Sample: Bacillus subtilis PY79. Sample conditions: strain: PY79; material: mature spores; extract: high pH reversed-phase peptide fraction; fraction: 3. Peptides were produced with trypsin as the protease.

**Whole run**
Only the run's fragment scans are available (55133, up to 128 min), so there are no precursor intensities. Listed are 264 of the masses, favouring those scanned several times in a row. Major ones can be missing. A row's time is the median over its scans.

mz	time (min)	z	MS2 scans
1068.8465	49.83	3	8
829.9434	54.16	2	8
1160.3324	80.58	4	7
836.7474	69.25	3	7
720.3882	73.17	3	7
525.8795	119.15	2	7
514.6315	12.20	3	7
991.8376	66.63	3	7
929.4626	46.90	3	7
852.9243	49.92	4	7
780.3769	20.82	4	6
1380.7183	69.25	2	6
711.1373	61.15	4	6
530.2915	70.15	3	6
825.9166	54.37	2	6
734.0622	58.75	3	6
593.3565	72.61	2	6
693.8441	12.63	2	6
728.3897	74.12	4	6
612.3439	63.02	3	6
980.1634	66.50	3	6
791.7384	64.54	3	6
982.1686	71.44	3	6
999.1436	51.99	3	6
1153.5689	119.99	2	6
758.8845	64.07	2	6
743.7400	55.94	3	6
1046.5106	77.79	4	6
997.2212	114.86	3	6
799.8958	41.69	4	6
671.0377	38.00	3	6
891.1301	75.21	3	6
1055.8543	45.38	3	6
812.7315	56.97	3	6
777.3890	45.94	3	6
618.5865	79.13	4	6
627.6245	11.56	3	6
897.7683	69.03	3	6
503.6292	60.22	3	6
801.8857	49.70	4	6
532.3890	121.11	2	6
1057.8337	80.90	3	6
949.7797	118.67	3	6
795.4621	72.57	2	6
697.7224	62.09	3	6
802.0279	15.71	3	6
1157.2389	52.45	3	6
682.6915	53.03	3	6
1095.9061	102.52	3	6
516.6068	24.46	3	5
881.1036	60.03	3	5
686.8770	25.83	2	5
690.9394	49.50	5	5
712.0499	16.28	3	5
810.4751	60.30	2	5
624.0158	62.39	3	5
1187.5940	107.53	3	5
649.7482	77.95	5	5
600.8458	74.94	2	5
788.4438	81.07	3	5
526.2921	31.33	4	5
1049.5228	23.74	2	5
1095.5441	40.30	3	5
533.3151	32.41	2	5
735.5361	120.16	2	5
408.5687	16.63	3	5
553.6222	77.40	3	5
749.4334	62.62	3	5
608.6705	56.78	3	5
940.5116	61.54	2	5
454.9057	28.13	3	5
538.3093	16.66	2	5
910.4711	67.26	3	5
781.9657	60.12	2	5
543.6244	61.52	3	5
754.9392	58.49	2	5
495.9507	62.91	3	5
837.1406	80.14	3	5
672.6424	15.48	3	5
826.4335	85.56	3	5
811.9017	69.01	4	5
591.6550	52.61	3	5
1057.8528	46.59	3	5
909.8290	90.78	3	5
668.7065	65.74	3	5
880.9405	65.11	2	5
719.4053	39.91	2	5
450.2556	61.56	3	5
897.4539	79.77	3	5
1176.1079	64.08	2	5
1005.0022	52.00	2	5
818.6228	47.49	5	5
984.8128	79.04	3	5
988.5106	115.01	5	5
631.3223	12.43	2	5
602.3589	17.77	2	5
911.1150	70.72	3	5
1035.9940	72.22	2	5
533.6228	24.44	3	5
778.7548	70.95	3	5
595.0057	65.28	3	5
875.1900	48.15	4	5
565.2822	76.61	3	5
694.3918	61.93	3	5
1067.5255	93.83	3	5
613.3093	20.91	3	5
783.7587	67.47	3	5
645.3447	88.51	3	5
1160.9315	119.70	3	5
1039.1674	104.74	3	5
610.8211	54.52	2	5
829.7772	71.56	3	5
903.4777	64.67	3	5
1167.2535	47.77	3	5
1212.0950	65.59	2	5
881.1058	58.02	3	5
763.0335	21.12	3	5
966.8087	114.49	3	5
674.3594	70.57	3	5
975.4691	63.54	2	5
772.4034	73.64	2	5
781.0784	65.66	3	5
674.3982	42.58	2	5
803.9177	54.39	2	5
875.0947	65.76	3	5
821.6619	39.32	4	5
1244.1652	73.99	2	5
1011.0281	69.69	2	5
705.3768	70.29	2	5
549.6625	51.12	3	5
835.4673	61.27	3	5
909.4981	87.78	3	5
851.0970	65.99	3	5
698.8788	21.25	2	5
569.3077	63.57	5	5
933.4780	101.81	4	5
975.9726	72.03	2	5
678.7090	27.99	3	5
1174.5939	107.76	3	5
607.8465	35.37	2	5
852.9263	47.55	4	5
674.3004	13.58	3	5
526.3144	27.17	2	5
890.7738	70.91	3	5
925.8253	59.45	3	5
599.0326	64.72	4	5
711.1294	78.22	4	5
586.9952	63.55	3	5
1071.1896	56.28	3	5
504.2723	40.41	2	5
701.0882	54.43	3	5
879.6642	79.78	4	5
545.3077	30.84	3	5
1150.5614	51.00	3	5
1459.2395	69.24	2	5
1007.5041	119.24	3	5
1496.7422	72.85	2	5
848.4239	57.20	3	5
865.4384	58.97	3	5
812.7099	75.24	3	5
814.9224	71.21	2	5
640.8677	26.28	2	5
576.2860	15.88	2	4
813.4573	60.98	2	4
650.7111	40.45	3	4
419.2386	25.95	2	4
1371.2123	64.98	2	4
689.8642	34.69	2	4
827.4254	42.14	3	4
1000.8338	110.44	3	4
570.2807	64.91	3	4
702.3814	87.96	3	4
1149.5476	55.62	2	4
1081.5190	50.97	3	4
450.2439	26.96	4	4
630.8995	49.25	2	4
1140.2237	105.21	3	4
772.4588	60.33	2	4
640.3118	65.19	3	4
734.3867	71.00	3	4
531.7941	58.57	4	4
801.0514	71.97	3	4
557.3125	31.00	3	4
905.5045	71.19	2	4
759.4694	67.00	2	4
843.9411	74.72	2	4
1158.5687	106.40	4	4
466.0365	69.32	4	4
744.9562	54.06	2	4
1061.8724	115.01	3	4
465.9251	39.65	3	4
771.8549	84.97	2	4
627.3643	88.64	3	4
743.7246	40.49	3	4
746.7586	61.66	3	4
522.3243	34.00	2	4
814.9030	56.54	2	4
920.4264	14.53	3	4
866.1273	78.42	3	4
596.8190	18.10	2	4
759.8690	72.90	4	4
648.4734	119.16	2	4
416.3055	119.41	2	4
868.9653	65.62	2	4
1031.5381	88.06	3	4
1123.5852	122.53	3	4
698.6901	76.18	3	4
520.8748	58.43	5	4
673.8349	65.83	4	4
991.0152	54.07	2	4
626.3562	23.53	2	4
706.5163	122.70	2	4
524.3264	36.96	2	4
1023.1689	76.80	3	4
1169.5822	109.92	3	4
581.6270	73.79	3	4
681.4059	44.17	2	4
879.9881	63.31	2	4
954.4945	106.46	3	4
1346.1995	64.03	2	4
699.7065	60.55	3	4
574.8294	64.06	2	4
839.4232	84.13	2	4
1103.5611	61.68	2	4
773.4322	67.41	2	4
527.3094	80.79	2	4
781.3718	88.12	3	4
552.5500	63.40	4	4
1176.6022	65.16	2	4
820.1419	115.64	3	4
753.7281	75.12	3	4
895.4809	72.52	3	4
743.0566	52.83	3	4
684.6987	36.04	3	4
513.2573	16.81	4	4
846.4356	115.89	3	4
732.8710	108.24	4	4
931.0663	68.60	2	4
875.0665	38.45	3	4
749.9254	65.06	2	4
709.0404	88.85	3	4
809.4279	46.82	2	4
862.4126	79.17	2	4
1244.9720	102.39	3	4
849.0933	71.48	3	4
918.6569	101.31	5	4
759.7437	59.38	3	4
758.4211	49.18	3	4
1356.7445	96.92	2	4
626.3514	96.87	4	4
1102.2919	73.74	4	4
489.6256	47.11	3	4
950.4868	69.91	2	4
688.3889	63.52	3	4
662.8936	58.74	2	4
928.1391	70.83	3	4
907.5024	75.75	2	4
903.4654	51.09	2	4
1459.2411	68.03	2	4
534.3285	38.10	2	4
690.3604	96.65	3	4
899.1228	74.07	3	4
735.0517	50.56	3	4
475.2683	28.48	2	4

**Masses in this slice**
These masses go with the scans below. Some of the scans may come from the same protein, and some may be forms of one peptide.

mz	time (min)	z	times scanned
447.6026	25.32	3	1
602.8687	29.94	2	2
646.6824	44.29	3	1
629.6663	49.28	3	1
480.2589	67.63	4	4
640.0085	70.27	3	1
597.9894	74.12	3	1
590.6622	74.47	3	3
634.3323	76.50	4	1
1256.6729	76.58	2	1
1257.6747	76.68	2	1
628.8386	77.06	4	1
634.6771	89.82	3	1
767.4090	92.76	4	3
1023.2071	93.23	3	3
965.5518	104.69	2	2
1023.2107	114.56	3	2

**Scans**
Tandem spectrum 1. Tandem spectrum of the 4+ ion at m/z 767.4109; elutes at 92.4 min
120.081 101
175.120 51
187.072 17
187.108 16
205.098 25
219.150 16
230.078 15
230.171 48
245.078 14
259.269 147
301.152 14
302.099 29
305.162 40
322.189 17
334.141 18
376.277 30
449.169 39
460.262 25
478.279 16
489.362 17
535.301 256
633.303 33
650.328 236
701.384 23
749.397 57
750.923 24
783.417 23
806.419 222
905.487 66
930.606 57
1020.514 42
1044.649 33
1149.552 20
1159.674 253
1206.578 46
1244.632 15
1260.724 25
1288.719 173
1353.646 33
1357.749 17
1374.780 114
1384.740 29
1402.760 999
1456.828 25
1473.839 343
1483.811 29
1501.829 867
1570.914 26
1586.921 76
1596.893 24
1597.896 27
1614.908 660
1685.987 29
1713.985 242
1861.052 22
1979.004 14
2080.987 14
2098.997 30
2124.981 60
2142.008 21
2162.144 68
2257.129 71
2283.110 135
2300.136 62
Annotated peaks: 120.08: immonium F; 175.12: y1; 187.07: int. GE; 205.10: int. FG; 230.08: int. ND; 230.17: cleaved tag; 245.08: int. DE; 302.10: int. GED; 305.16: y2-NH3; 322.19: y2; 334.14: int. FGE; 449.17: int. FGED; 460.26: b2; 478.28: y4; 535.30: y5; 633.30: y6-NH3; 650.33: y6; 749.40: y7; 806.42: y8; 905.49: y9; 930.61: b4; 1020.51: y10; 1044.65: b5; 1149.55: y11; 1159.67: b6; 1206.58: y12; 1260.72: a7; 1288.72: b7; 1353.65: y13; 1384.74: b8-H2O; 1402.76: b8; 1473.84: a9; 1483.81: b9-H2O; 1501.83: b9; 1586.92: a10; 1596.89: b10-H2O; 1597.90: b10-NH3; 1614.91: b10; 1685.99: a11; 1713.99: b11; 1861.05: b12; 2162.14: b15
Ranking:
- [TMT6plex]-TELK[TMT6plex]NDENVLVFGEDVGVN[Deamidated]GGVFR | 99%

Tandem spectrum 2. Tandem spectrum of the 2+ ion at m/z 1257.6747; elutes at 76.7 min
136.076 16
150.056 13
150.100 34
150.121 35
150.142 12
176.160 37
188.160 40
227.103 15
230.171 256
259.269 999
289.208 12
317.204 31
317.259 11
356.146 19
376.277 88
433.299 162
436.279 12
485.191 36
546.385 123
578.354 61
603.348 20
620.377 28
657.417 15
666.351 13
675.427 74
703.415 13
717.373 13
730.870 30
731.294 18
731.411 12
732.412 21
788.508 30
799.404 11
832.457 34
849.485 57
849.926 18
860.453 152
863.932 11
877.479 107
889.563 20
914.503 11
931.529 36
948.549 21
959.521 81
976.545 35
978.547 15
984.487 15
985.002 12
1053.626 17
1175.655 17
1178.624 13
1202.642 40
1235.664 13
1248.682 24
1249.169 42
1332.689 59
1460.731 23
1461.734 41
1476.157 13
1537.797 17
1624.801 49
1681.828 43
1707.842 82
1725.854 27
Annotated peaks: 136.08: immonium Y; 230.17: cleaved tag; 289.21: a1; 317.20: b1; 356.15: int. PEE; 376.28: y1; 433.30: y2; 436.28: a2; 485.19: int. PEEE; 546.39: y3; 603.35: b3-NH3; 620.38: b3; 657.42: y4-H2O; 666.35: b9^2; 675.43: y4; 730.87: b10^2; 731.41: b4-NH3; 732.41: b4-NH3+i; 788.51: y5; 849.49: a5; 860.45: b5-NH3; 877.48: b5; 889.56: y6; 948.55: a6; 959.52: b6-NH3; 976.55: b6; 1202.64: b8; 1460.73: b10; 1461.73: b10+i
Ranking:
- [TMT6plex]-SFRQEVPEEEYTIELGK[TMT6plex] isolated at M+2 | 99%

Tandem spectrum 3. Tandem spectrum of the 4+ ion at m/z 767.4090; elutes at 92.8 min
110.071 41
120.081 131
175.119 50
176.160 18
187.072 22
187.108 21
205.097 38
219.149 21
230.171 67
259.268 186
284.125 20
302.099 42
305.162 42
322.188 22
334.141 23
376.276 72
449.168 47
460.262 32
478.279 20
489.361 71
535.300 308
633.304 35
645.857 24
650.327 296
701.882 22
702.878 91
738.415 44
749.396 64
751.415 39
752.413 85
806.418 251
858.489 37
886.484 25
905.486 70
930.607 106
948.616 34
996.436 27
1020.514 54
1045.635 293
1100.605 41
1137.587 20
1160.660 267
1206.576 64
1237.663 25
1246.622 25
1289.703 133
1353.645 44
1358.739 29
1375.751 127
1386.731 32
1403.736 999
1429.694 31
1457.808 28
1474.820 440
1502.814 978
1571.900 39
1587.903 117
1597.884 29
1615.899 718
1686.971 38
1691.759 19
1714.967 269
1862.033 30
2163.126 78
Same precursor as scan 1 and at about the same time. Recurring here: scan 1's y5, y6, y7, y8, y9, y10, y12 and y13.
Annotated peaks: 120.08: immonium F; 175.12: y1; 230.17: cleaved tag; 302.10: int. GED; 305.16: y2-NH3; 322.19: y2; 334.14: int. FGE; 449.17: int. FGED; 460.26: b2; 478.28: y4; 535.30: y5; 633.30: y6-NH3; 650.33: y6; 701.88: b8^2; 749.40: y7; 751.42: b9^2; 806.42: y8; 905.49: y9; 930.61: b4; 1020.51: y10; 1206.58: y12; 1353.65: y13; 1597.88: b10-NH3
Ranking:
- [TMT6plex]-TELK[TMT6plex]NDENVLVFGEDVGVN[Deamidated]GGVFR | 99%

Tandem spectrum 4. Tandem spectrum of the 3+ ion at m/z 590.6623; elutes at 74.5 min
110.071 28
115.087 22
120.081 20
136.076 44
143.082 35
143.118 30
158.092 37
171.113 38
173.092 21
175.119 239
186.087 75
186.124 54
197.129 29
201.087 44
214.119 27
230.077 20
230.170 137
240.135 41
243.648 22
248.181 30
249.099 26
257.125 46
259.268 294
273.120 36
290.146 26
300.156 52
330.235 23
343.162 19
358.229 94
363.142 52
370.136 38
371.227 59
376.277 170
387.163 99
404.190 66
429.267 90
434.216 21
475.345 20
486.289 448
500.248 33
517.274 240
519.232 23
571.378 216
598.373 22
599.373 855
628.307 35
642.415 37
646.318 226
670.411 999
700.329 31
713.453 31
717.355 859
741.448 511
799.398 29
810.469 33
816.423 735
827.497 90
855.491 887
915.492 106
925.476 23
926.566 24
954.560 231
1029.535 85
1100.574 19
Annotated peaks: 115.09: int. AA-CO; 143.08: int. AA; 143.12: int. GI-CO; 158.09: y1-NH3; 171.11: int. GI; 173.09: int. AE-CO; 175.12: y1; 186.09: int. AN; 186.12: int. NV-CO; 201.09: int. AE; 214.12: int. NV; 230.08: int. ND; 230.17: cleaved tag; 257.13: int. AAN; 273.12: y2-NH3; 290.15: y2; 300.16: int. VAE; 330.24: a1; 343.16: int. IND; 358.23: b1; 387.16: y3-NH3; 404.19: y3; 429.27: b2; 486.29: b3; 500.25: y4-NH3; 517.27: y4; 571.38: a4; 599.37: b4; 628.31: y5-H2O; 642.42: a5; 646.32: y5; 670.41: b5; 700.33: y6-NH3; 713.45: a6; 717.36: y6; 741.45: b6; 799.40: y7-NH3; 816.42: y7; 827.50: a7; 855.49: b7; 915.49: y8; 926.57: a8; 954.56: b8; 1029.54: y9; 1100.57: y10
Ranking:
- [TMT6plex]-QAGIAANVVAEINDR | 99%

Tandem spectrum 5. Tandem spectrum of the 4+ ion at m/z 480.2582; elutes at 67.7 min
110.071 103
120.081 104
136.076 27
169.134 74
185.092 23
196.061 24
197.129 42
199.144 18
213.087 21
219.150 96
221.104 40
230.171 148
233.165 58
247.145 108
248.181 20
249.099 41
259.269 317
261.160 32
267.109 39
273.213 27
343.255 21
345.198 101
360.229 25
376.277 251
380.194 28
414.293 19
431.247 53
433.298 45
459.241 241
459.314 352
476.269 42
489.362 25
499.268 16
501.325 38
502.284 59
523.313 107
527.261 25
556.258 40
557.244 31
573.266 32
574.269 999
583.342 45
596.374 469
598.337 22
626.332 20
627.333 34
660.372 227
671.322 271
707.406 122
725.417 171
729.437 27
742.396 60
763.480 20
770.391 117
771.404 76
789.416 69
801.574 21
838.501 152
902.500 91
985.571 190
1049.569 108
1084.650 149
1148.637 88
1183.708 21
Annotated peaks: 110.07: immonium H; 120.08: immonium F; 169.13: int. PV-CO; 185.09: int. DP-CO; 197.13: int. PV; 199.14: int. VV; 213.09: int. DP; 219.15: int. VF-CO; 230.17: cleaved tag; 233.17: int. FL-CO; 247.15: int. VF; 249.10: int. EH-H2O; 261.16: int. FL; 267.11: int. EH; 345.20: b1; 360.23: int. VFL; 376.28: y1; 380.19: int. LEH; 431.25: a2; 459.24: b2; 459.31: y2-CH4SO; 523.31: y2; 527.26: int. FLEH; 556.26: b3-H2O; 557.24: b3-NH3; 574.27: b3; 596.37: y3-CH4SO; 660.37: y3; 671.32: b4; 725.42: y4-CH4SO; 742.40: a5; 770.39: b5; 771.40: y4-H2O; 789.42: y4; 838.50: y5-CH4SO; 902.50: y5; 985.57: y6-CH4SO; 1049.57: y6; 1148.64: y7; 1183.71: y8-CH4SO
Ranking:
- [TMT6plex]-DNDPVVFLEHM[Oxidation]K[TMT6plex] | 99%

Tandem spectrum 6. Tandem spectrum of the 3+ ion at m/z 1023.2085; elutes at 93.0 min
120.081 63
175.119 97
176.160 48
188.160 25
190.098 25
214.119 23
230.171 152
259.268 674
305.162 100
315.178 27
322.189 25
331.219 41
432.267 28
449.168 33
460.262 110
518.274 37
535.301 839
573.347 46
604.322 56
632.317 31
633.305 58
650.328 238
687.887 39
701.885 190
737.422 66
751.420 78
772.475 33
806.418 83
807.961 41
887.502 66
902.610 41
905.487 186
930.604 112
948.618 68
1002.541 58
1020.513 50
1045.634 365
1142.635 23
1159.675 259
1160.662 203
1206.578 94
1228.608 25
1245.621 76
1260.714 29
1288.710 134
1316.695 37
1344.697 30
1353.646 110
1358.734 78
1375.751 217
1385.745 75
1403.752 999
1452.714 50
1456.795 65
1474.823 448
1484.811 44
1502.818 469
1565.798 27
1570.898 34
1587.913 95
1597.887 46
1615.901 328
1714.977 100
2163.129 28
Against scan 1, the neutral mass is about 0.99 Da heavier. The peaks in common include that scan's y2, y5, y6, y8, y9, y10, y12 and y13. Moved by the same mass: scan 1's b8 to 1403.75, b9 to 1502.82, b10 to 1615.90, b11 to 1714.98, b15 to 2163.13.
Annotated peaks: 120.08: immonium F; 175.12: y1; 214.12: int. GGV; 230.17: cleaved tag; 305.16: y2-NH3; 322.19: y2; 331.22: b1; 432.27: a2; 449.17: int. FGED; 460.26: b2; 518.27: y5-NH3; 535.30: y5; 573.35: b3; 633.31: y6-NH3; 650.33: y6; 806.42: y8; 902.61: a4; 905.49: y9; 930.60: b4; 1020.51: y10; 1159.68: b6; 1206.58: y12; 1288.71: b7; 1353.65: y13; 1375.75: a8; 1385.75: b8-H2O; 1403.75: b8; 1452.71: y14; 1474.82: a9; 1484.81: b9-H2O; 1502.82: b9; 1565.80: y15; 1587.91: a10; 1597.89: b10-H2O; 1615.90: b10; 1714.98: b11; 2163.13: b15
Ranking:
- [TMT6plex]-TELK[TMT6plex]NDEN[Deamidated]VLVFGEDVGVN[Deamidated]GGVFR | 75%
- [TMT6plex]-TELK[TMT6plex]N[Deamidated]DENVLVFGEDVGVN[Deamidated]GGVFR | 15%

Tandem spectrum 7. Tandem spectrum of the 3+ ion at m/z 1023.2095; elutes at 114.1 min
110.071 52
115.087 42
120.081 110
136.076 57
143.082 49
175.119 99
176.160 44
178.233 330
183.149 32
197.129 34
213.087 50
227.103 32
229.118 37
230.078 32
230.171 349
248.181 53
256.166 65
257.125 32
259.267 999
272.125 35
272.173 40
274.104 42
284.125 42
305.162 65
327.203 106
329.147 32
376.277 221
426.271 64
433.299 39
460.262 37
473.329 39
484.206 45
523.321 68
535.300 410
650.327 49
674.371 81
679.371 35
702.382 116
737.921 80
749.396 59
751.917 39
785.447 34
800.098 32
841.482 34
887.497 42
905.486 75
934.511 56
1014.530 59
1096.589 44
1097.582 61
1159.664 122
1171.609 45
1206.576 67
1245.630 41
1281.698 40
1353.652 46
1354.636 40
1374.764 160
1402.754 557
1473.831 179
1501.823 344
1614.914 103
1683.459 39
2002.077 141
Annotated peaks: 120.08: immonium F; 175.12: y1; 230.08: int. N[Deamidated]GG; 230.17: cleaved tag; 256.17: int. VGV; 272.13: int. DVG; 305.16: y2-NH3; 327.20: int. NVL; 329.15: int. GVN[Deamidated]G; 426.27: int. NVLV; 460.26: b2; 535.30: y5; 650.33: y6; 749.40: y7; 905.49: y9; 1159.66: b6; 1206.58: y12; 1353.65: y13; 1374.76: a8; 1402.75: b8; 1473.83: a9; 1501.82: b9; 1614.91: b10
Ranking:
- [TMT6plex]-TELK[TMT6plex]NDENVLVFGEDVGVN[Deamidated]GGVFR isolated at M+1 | 90%

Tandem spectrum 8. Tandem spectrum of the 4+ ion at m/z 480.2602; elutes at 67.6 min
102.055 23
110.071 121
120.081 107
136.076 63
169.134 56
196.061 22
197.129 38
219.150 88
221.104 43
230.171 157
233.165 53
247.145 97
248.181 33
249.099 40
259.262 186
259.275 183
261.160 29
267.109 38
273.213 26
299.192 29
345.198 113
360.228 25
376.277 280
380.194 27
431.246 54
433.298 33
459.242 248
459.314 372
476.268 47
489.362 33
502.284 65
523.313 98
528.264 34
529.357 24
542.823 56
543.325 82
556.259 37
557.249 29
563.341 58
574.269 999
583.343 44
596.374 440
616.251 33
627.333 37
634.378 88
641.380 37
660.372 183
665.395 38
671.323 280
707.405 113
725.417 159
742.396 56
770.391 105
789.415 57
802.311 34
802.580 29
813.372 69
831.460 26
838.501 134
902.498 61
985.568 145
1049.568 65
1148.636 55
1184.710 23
Same precursor as scan 5 and at about the same time. Shared peaks include scan 5's b5, y1, y2, y3, y4, y5, y6 and y7.
Annotated peaks: 102.06: immonium E; 110.07: immonium H; 120.08: immonium F; 169.13: int. PV-CO; 197.13: int. PV; 219.15: int. VF-CO; 230.17: cleaved tag; 233.17: int. FL-CO; 247.15: int. VF; 249.10: int. EH-H2O; 261.16: int. FL; 267.11: int. EH; 345.20: b1; 360.23: int. VFL; 376.28: y1; 380.19: int. LEH; 431.25: a2; 459.24: b2; 459.31: y2-CH4SO; 523.31: y2; 556.26: b3-H2O; 574.27: b3; 596.37: y3-CH4SO; 660.37: y3; 671.32: b4; 725.42: y4-CH4SO; 742.40: a5; 770.39: b5; 789.42: y4; 838.50: y5-CH4SO; 902.50: y5; 985.57: y6-CH4SO; 1049.57: y6; 1148.64: y7
Ranking:
- [TMT6plex]-DNDPVVFLEHM[Oxidation]K[TMT6plex] | 99%

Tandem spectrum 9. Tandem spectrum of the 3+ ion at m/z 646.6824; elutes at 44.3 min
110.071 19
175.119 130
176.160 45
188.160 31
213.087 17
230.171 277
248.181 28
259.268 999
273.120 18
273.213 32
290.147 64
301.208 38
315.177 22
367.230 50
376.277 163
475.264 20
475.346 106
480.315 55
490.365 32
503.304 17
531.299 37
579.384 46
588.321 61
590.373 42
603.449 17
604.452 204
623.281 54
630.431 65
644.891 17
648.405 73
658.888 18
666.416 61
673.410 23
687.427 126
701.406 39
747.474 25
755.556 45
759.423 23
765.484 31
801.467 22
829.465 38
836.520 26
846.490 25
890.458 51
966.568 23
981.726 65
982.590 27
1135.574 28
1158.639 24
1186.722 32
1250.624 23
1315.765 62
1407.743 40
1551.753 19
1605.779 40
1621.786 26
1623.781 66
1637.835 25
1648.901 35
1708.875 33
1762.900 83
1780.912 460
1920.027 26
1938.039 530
Annotated peaks: 175.12: y1; 230.17: cleaved tag; 273.12: y2-NH3; 273.21: a1; 290.15: y2; 301.21: b1; 503.30: a3; 531.30: b3; 588.32: b4; 623.28: y5; 673.41: a5; 701.41: b5; 801.47: a6; 829.47: b6; 1186.72: b7; 1315.77: b8; 1407.74: y10; 1637.84: y12; 1648.90: b11; 1938.04: prec
Ranking:
- [TMT6plex]-ATEGLQK[TMT6plex]EFGEDR | 90%

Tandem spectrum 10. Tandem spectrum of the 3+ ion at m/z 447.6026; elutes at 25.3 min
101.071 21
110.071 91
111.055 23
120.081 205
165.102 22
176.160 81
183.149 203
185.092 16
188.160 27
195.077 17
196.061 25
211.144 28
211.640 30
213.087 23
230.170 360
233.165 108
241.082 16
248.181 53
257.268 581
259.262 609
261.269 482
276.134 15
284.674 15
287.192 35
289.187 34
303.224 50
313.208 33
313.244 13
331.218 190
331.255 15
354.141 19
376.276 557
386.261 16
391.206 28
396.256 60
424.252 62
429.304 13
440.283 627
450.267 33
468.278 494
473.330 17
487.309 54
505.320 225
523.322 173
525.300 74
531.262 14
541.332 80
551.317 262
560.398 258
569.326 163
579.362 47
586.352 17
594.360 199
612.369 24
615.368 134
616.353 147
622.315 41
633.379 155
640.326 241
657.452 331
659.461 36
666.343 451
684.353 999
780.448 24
Annotated peaks: 110.07: immonium H; 183.15: int. PI-CO; 185.09: int. DP-CO; 211.14: int. PI; 213.09: int. DP; 230.17: cleaved tag; 303.22: a1; 331.22: b1; 354.14: int. HTD; 376.28: y1; 391.21: b5^2; 429.30: y2-H2O; 440.28: a2; 450.27: b2-H2O; 468.28: b2; 541.33: a3; 551.32: b3-H2O; 560.40: y3; 569.33: b3; 657.45: y4; 666.34: b4-H2O; 684.35: b4
Ranking:
- [TMT6plex]-THTDPIAK[TMT6plex] | 99%

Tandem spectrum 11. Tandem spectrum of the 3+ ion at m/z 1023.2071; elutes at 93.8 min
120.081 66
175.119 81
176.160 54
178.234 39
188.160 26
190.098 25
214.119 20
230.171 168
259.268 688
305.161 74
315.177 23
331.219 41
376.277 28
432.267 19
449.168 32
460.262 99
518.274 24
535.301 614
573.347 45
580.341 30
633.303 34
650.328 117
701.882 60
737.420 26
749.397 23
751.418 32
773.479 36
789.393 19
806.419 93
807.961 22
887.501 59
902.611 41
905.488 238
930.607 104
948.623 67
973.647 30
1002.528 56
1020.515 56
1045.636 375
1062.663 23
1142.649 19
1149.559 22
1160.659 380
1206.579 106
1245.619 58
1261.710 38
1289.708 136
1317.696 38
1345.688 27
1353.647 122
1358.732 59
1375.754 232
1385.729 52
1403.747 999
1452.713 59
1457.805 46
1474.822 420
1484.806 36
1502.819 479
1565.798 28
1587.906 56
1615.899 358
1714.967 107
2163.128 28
Relative to scan 1, the neutral mass is about 0.98 Da heavier. Recurring here: that scan's y6, y7, y8, y9, y10, y11, y12 and y13. Shifted by that mass: scan 1's b5 to 1045.64, b6 to 1160.66, b7 to 1289.71, b8 to 1403.75, b9 to 1502.82.
Annotated peaks: 120.08: immonium F; 175.12: y1; 214.12: int. NV; 230.17: cleaved tag; 305.16: y2-NH3; 331.22: b1; 432.27: a2; 449.17: int. FGED; 460.26: b2; 518.27: y5-NH3; 535.30: y5; 573.35: b3; 633.30: y6-NH3; 650.33: y6; 749.40: y7; 789.39: y8-NH3; 806.42: y8; 902.61: a4; 905.49: y9; 930.61: b4; 1020.52: y10; 1045.64: b5; 1142.65: b6-H2O; 1149.56: y11; 1160.66: b6; 1206.58: y12; 1261.71: a7; 1289.71: b7; 1353.65: y13; 1375.75: a8; 1385.73: b8-H2O; 1403.75: b8; 1452.71: y14; 1474.82: a9; 1484.81: b9-H2O; 1502.82: b9; 1565.80: y15; 1587.91: a10; 1615.90: b10; 1714.97: b11; 2163.13: b15
Ranking:
- [TMT6plex]-TELK[TMT6plex]N[Deamidated]DENVLVFGEDVGVN[Deamidated]GGVFR | 98%

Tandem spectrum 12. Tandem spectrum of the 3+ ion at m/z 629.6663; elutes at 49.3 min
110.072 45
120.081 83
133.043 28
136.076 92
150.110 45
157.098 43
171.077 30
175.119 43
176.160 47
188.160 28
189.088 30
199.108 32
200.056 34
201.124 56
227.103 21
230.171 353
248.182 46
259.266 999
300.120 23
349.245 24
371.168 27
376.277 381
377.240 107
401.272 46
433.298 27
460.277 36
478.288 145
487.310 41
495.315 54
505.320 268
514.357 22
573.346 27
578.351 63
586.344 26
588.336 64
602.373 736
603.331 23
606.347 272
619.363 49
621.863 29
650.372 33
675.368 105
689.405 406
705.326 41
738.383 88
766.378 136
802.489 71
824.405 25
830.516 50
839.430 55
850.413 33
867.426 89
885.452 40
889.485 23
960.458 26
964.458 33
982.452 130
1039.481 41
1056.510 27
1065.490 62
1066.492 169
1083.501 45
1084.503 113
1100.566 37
Annotated peaks: none made
Ranking: unidentified

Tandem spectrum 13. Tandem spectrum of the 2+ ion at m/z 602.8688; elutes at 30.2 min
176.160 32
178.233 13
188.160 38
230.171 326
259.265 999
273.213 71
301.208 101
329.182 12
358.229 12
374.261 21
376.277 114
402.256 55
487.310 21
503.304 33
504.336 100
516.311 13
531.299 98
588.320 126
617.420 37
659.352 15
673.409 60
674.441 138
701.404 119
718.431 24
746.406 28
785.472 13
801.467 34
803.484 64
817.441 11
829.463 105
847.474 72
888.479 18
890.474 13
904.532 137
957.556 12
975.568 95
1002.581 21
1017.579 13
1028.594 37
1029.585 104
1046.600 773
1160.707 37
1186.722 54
Relative to scan 9, this peptide measures about 733.30 Da lighter. Recurring here: scan 9's b1, b3, b4, b5 and b6. Shifted by that mass: that scan's y10 to 674.44 (y4 here), y12 to 904.53 (y6 here).
Annotated peaks: 230.17: cleaved tag; 273.21: a1; 301.21: b1; 374.26: a2; 376.28: y1; 402.26: b2; 487.31: y2-NH3; 503.30: a3; 504.34: y2; 531.30: b3; 588.32: b4; 617.42: y3; 673.41: a5; 674.44: y4; 701.40: b5; 785.47: y5-H2O; 801.47: a6; 803.48: y5; 829.46: b6; 904.53: y6
Ranking:
- [TMT6plex]-ATEGLQK[TMT6plex] | 99%

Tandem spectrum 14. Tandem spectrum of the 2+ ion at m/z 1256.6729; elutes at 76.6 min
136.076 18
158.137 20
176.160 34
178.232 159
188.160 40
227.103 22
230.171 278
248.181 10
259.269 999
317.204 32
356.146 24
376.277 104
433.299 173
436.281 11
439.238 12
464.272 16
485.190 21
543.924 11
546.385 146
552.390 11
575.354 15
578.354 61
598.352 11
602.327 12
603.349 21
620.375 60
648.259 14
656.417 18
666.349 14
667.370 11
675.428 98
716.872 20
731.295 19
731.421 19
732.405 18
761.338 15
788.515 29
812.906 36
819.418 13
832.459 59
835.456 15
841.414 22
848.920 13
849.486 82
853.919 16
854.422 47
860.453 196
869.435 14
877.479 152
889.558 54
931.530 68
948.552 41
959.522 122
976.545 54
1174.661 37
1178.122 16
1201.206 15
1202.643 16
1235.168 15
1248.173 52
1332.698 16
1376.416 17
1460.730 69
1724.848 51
Annotated peaks: 136.08: immonium Y; 230.17: cleaved tag; 317.20: b1; 356.15: int. PEE; 376.28: y1; 433.30: y2; 436.28: a2; 464.27: b2; 485.19: int. PEEE; 546.39: y3; 603.35: b3-NH3; 620.38: b3; 648.26: int. PEEEY; 666.35: b9^2; 675.43: y4; 788.52: y5; 849.49: a5; 853.92: b12-H2O^2; 860.45: b5-NH3; 877.48: b5; 889.56: y6; 948.55: a6; 959.52: b6-NH3; 976.55: b6; 1202.64: b8; 1248.17: prec-NH3^2; 1460.73: b10; 1724.85: b12
Ranking:
- [TMT6plex]-SFRQEVPEEEYTIELGK[TMT6plex] | 99%

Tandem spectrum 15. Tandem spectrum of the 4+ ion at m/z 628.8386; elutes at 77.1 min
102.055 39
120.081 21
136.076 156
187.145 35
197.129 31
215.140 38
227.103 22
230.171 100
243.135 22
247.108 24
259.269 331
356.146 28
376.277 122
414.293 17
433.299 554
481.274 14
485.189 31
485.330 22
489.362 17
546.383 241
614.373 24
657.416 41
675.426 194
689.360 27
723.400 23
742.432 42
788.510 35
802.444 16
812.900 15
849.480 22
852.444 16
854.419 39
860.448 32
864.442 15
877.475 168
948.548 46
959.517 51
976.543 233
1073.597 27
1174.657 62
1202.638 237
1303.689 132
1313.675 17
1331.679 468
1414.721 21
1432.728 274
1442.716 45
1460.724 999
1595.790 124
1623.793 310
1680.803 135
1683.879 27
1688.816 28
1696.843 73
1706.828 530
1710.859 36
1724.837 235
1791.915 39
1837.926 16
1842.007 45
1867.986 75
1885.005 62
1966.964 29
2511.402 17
The same neutral mass as scan 14, in a different charge state and at about the same time. The peaks in common include that scan's b8, b10, b12, y1, y2, y3, y4 and y5.
Annotated peaks: 102.06: immonium E; 120.08: immonium F; 136.08: immonium Y; 187.15: int. TI-CO; 197.13: int. VP; 215.14: int. TI; 227.10: int. PE; 230.17: cleaved tag; 243.14: int. IE; 356.15: int. PEE; 376.28: y1; 433.30: y2; 485.19: int. PEEE; 546.38: y3; 657.42: y4-H2O; 675.43: y4; 788.51: y5; 849.48: a5; 860.45: b5-NH3; 877.48: b5; 948.55: a6; 959.52: b6-NH3; 976.54: b6; 1073.60: b7; 1202.64: b8; 1303.69: a9; 1313.68: b9-H2O; 1331.68: b9; 1432.73: a10; 1442.72: b10-H2O; 1460.72: b10; 1595.79: a11; 1623.79: b11; 1696.84: a12; 1706.83: b12-H2O; 1724.84: b12; 1837.93: b13; 1966.96: b14
Ranking:
- [TMT6plex]-SFRQEVPEEEYTIELGK[TMT6plex] | 99%

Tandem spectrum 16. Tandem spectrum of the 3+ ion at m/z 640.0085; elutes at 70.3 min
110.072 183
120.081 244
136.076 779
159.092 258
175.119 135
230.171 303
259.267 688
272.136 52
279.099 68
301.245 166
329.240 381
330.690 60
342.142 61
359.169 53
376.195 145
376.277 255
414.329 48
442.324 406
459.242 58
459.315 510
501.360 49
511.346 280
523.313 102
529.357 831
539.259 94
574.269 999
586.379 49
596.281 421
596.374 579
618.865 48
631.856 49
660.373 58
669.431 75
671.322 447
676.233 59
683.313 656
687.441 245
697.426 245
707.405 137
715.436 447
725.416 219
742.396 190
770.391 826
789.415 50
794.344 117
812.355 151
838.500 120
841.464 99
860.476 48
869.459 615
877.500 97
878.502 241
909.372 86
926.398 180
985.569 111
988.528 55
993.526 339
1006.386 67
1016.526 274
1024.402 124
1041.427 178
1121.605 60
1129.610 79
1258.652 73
Same neutral mass as scan 5, at another charge, but 3 min later. Shared peaks include scan 5's b2, b3, b4, b5, y1, y2, y3 and y4.
Annotated peaks: 110.07: immonium H; 120.08: immonium F; 230.17: cleaved tag; 330.69: y3^2; 376.28: y1; 459.24: b2; 459.32: y2-CH4SO; 523.31: y2; 574.27: b3; 596.37: y3-CH4SO; 660.37: y3; 671.32: b4; 725.42: y4-CH4SO; 742.40: a5; 770.39: b5; 789.42: y4; 838.50: y5-CH4SO; 841.46: a6; 869.46: b6; 985.57: y6-CH4SO; 988.53: a7; 1016.53: b7; 1129.61: b8; 1258.65: b9
Ranking:
- [TMT6plex]-DNDPVVFLEHM[Oxidation]K[TMT6plex] | 99%
Likely also present: [TMT6plex]-VISWYDNESGYSNR/3 at m/z 640.31, with 175.12: y1; 376.20: y3; 442.32: b2; 529.36: b3; 539.26: y4; 596.28: y5; 683.31: y6; 715.44: b4; 812.36: y7; 878.50: b5; 926.40: y8; 993.53: b6; 1041.43: y9

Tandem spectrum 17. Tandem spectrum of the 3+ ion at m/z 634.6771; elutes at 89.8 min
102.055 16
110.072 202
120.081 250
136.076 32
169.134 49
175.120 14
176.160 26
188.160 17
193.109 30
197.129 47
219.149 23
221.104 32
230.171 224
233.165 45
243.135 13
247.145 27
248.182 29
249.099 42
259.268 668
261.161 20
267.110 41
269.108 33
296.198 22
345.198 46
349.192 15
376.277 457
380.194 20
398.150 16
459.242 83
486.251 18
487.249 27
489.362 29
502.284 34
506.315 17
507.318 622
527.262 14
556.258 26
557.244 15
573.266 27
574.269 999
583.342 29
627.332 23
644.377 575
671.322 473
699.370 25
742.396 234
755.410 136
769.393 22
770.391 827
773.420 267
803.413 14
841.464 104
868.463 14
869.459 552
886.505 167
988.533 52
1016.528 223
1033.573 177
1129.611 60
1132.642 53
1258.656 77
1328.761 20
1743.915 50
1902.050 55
Compared with scan 16, this peptide measures about 15.99 Da lighter. The peaks in common include that scan's b3, b4, b5, b6, b7, b8, b9 and y1. Moved by the same mass: scan 16's y2 to 507.32, y3 to 644.38, y4 to 773.42.
Annotated peaks: 102.06: immonium E; 110.07: immonium H; 120.08: immonium F; 169.13: int. PV-CO; 197.13: int. PV; 219.15: int. VF-CO; 230.17: cleaved tag; 233.17: int. FL-CO; 243.14: int. LE; 247.15: int. VF; 249.10: int. EH-H2O; 261.16: int. FL; 267.11: int. EH; 269.11: int. HM; 296.20: int. PVV; 345.20: b1; 376.28: y1; 380.19: int. LEH; 398.15: int. EHM; 459.24: b2; 507.32: y2; 527.26: int. FLEH; 556.26: b3-H2O; 557.24: b3-NH3; 574.27: b3; 644.38: y3; 671.32: b4; 742.40: a5; 755.41: y4-H2O; 770.39: b5; 773.42: y4; 841.46: a6; 869.46: b6; 886.51: y5; 988.53: a7; 1016.53: b7; 1033.57: y6; 1129.61: b8; 1132.64: y7; 1258.66: b9; 1328.76: y9
Ranking:
- [TMT6plex]-DNDPVVFLEHMK[TMT6plex] | 99%

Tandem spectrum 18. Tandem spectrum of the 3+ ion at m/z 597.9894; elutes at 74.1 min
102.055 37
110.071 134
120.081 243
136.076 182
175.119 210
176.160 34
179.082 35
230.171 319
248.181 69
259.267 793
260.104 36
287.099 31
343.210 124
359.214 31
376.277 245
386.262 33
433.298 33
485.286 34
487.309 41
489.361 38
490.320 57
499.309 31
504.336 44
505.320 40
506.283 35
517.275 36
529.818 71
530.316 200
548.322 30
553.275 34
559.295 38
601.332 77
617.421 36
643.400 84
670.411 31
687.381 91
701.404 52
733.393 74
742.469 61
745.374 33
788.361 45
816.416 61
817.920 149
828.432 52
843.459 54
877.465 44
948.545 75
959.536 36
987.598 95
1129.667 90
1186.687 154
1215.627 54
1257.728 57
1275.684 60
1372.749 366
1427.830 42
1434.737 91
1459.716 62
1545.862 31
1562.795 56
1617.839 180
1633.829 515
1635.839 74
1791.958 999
Annotated peaks: none made
Ranking: unassigned

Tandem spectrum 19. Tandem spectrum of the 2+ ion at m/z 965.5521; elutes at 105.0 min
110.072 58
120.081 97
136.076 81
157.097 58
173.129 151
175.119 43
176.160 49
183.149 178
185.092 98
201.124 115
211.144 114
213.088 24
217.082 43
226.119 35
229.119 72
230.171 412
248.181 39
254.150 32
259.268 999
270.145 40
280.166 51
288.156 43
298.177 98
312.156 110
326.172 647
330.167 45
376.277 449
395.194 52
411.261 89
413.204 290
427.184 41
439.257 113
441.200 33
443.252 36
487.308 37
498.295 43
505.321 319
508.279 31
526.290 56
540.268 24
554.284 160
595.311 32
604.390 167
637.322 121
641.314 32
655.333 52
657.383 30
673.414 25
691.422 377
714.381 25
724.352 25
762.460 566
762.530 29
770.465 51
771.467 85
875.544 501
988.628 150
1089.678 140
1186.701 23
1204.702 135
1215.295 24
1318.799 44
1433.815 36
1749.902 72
Annotated peaks: 157.10: int. SP-CO; 173.13: a2; 183.15: int. PL-CO; 185.09: int. SP; 201.12: b2; 211.14: int. PL; 217.08: int. DT; 229.12: int. LD; 230.17: cleaved tag; 270.15: b3-H2O; 280.17: int. SPL-H2O; 288.16: b3; 298.18: int. SPL; 312.16: int. IDT-H2O; 326.17: int. PLD; 330.17: int. IDT; 376.28: y1; 413.20: int. SPLD; 439.26: int. PLDI; 443.25: int. IDTI; 487.31: y2-H2O; 498.30: b5; 505.32: y2; 554.28: int. PLDID; 595.31: b6-H2O; 604.39: y3; 655.33: int. PLDIDT; 673.41: y4-H2O; 691.42: y4; 762.46: y5; 875.54: y6; 988.63: y7; 1089.68: y8; 1186.70: y9-H2O; 1204.70: y9
Ranking:
- TVSPLDIDTIIASVEK[TMT6plex] | 99%

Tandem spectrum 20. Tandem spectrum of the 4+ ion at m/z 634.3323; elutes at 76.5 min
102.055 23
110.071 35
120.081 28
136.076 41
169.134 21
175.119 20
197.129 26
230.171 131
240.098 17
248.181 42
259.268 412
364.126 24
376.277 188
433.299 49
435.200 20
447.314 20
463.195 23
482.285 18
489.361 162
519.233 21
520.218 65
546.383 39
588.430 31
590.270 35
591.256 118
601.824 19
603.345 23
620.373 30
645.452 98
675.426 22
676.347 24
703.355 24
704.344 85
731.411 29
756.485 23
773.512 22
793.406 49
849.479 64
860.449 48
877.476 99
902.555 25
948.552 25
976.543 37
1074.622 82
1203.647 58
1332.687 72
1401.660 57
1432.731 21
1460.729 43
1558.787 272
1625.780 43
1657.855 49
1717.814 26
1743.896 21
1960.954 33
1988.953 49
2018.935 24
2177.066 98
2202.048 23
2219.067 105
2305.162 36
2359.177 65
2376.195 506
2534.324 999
Relative to scan 14, this peptide measures about 21.97 Da heavier. Recurring here: that scan's b3, b5, b6, b10, y1, y2 and y3.
Annotated peaks: 102.06: immonium E; 120.08: immonium F; 136.08: immonium Y; 230.17: cleaved tag; 376.28: y1; 433.30: y2; 546.38: y3; 601.82: b8^2; 603.35: b3-NH3; 620.37: b3; 731.41: b4-NH3; 849.48: a5; 860.45: b5-NH3; 877.48: b5; 948.55: a6; 976.54: b6; 1203.65: y8; 1332.69: y9; 1432.73: a10; 1460.73: b10; 1558.79: y11; 1657.86: y12; 1960.95: a14; 1988.95: b14; 2534.32: prec
Ranking:
- [TMT6plex]-SFRQEVPEEEYTIELGK[TMT6plex] plus a sodium ion in place of a proton (+21.982 Da), site not determined | 90%

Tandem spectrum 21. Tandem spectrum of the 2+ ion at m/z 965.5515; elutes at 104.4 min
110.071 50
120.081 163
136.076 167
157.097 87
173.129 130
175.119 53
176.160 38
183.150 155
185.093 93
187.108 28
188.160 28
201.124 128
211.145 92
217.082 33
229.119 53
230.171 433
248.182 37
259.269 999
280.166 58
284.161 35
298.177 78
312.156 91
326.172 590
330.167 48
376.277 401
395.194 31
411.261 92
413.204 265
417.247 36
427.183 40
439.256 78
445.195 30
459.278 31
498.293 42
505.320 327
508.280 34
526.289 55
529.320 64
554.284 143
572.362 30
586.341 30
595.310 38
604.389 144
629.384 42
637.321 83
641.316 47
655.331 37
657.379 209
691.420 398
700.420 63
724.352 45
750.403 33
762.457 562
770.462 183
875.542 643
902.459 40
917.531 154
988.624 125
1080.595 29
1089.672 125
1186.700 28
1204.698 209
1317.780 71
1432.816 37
The same precursor as scan 19. Recurring here: scan 19's y2, y3, y4, y5, y6, y7, y8 and y9.
Annotated peaks: 173.13: a2; 201.12: b2; 230.17: cleaved tag; 280.17: int. SPL-H2O; 284.16: int. VSP; 298.18: int. SPL; 312.16: int. IDT-H2O; 326.17: int. PLD; 330.17: int. IDT; 376.28: y1; 413.20: int. SPLD; 439.26: int. PLDI; 445.20: int. DIDT; 498.29: b5; 505.32: y2; 554.28: int. PLDID; 595.31: b6-H2O; 604.39: y3; 655.33: int. PLDIDT; 691.42: y4; 762.46: y5; 875.54: y6; 988.62: y7; 1089.67: y8; 1186.70: y9-H2O; 1204.70: y9; 1317.78: y10; 1432.82: y11
Ranking:
- TVSPLDIDTIIASVEK[TMT6plex] | 95%

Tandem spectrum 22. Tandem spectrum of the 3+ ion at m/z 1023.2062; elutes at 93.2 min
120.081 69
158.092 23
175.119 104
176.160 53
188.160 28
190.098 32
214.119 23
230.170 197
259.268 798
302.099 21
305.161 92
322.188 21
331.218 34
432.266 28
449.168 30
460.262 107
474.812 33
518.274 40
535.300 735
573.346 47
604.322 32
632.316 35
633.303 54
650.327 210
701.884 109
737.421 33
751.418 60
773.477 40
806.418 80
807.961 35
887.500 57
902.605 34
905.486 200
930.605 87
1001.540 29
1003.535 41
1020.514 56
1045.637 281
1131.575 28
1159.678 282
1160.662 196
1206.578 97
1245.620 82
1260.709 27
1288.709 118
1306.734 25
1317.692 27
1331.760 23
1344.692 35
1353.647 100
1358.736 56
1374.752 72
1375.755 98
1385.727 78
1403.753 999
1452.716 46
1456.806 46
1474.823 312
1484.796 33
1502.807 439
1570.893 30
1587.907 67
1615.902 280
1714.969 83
The same precursor as scan 11. A modification may sit on another residue here, which would move the fragments between the two sites. Recurring here: scan 11's y5, y6, y8, y9, y10, y12, y13 and y14.
Annotated peaks: 120.08: immonium F; 158.09: y1-NH3; 175.12: y1; 214.12: int. GGV; 230.17: cleaved tag; 302.10: int. GED; 305.16: y2-NH3; 322.19: y2; 331.22: b1; 432.27: a2; 449.17: int. FGED; 460.26: b2; 518.27: y5-NH3; 535.30: y5; 573.35: b3; 633.30: y6-NH3; 650.33: y6; 806.42: y8; 902.61: a4; 905.49: y9; 930.61: b4; 1020.51: y10; 1159.68: b6; 1206.58: y12; 1288.71: b7; 1353.65: y13; 1375.76: a8; 1385.73: b8-H2O; 1403.75: b8; 1452.72: y14; 1474.82: a9; 1484.80: b9-H2O; 1502.81: b9; 1587.91: a10; 1615.90: b10; 1714.97: b11
Ranking:
- [TMT6plex]-TELK[TMT6plex]NDEN[Deamidated]VLVFGEDVGVN[Deamidated]GGVFR | 70%
- [TMT6plex]-TELK[TMT6plex]N[Deamidated]DENVLVFGEDVGVN[Deamidated]GGVFR | 20%

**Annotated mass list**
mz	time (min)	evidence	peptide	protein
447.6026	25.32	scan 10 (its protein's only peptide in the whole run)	[TMT6plex]-THTDPIAK[TMT6plex]	tcdA (rests on one peptide)
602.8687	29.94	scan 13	[TMT6plex]-ATEGLQK[TMT6plex]	pdhB
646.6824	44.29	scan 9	[TMT6plex]-ATEGLQK[TMT6plex]EFGEDR	pdhB
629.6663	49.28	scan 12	not assigned	-
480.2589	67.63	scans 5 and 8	[TMT6plex]-DNDPVVFLEHM[Oxidation]K[TMT6plex]	pdhB
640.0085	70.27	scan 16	[TMT6plex]-DNDPVVFLEHM[Oxidation]K[TMT6plex]	pdhB
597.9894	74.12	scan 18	not assigned	-
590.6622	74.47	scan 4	[TMT6plex]-QAGIAANVVAEINDR	pdhB
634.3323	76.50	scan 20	[TMT6plex]-SFRQEVPEEEYTIELGK[TMT6plex], carrying a sodium ion in place of a proton (+21.982 Da) at an undetermined site	pdhB
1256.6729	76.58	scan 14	[TMT6plex]-SFRQEVPEEEYTIELGK[TMT6plex]	pdhB
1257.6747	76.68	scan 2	[TMT6plex]-SFRQEVPEEEYTIELGK[TMT6plex] isolated at M+2	pdhB
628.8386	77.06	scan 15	[TMT6plex]-SFRQEVPEEEYTIELGK[TMT6plex]	pdhB
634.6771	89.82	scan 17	[TMT6plex]-DNDPVVFLEHMK[TMT6plex]	pdhB
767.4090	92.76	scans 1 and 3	[TMT6plex]-TELK[TMT6plex]NDENVLVFGEDVGVN[Deamidated]GGVFR	pdhB
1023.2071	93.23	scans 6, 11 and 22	[TMT6plex]-TELK[TMT6plex]N[Deamidated]DENVLVFGEDVGVN[Deamidated]GGVFR	pdhB
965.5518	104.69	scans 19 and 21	TVSPLDIDTIIASVEK[TMT6plex]	pdhB
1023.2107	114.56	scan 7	[TMT6plex]-TELK[TMT6plex]NDENVLVFGEDVGVN[Deamidated]GGVFR isolated at M+1	pdhB

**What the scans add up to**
- Scans 1, 2, 3, 4, 5, 6, 7, 8, 9, 11, 13, 14, 15, 16, 17, 19, 20, 21 and 22: 7 peptides of Pyruvate dehydrogenase E1 component subunit beta (pdhB, P21882). These scans cover residues 16-52, 164-175, 179-195, 238-253 and 266-280 of its 325 residues.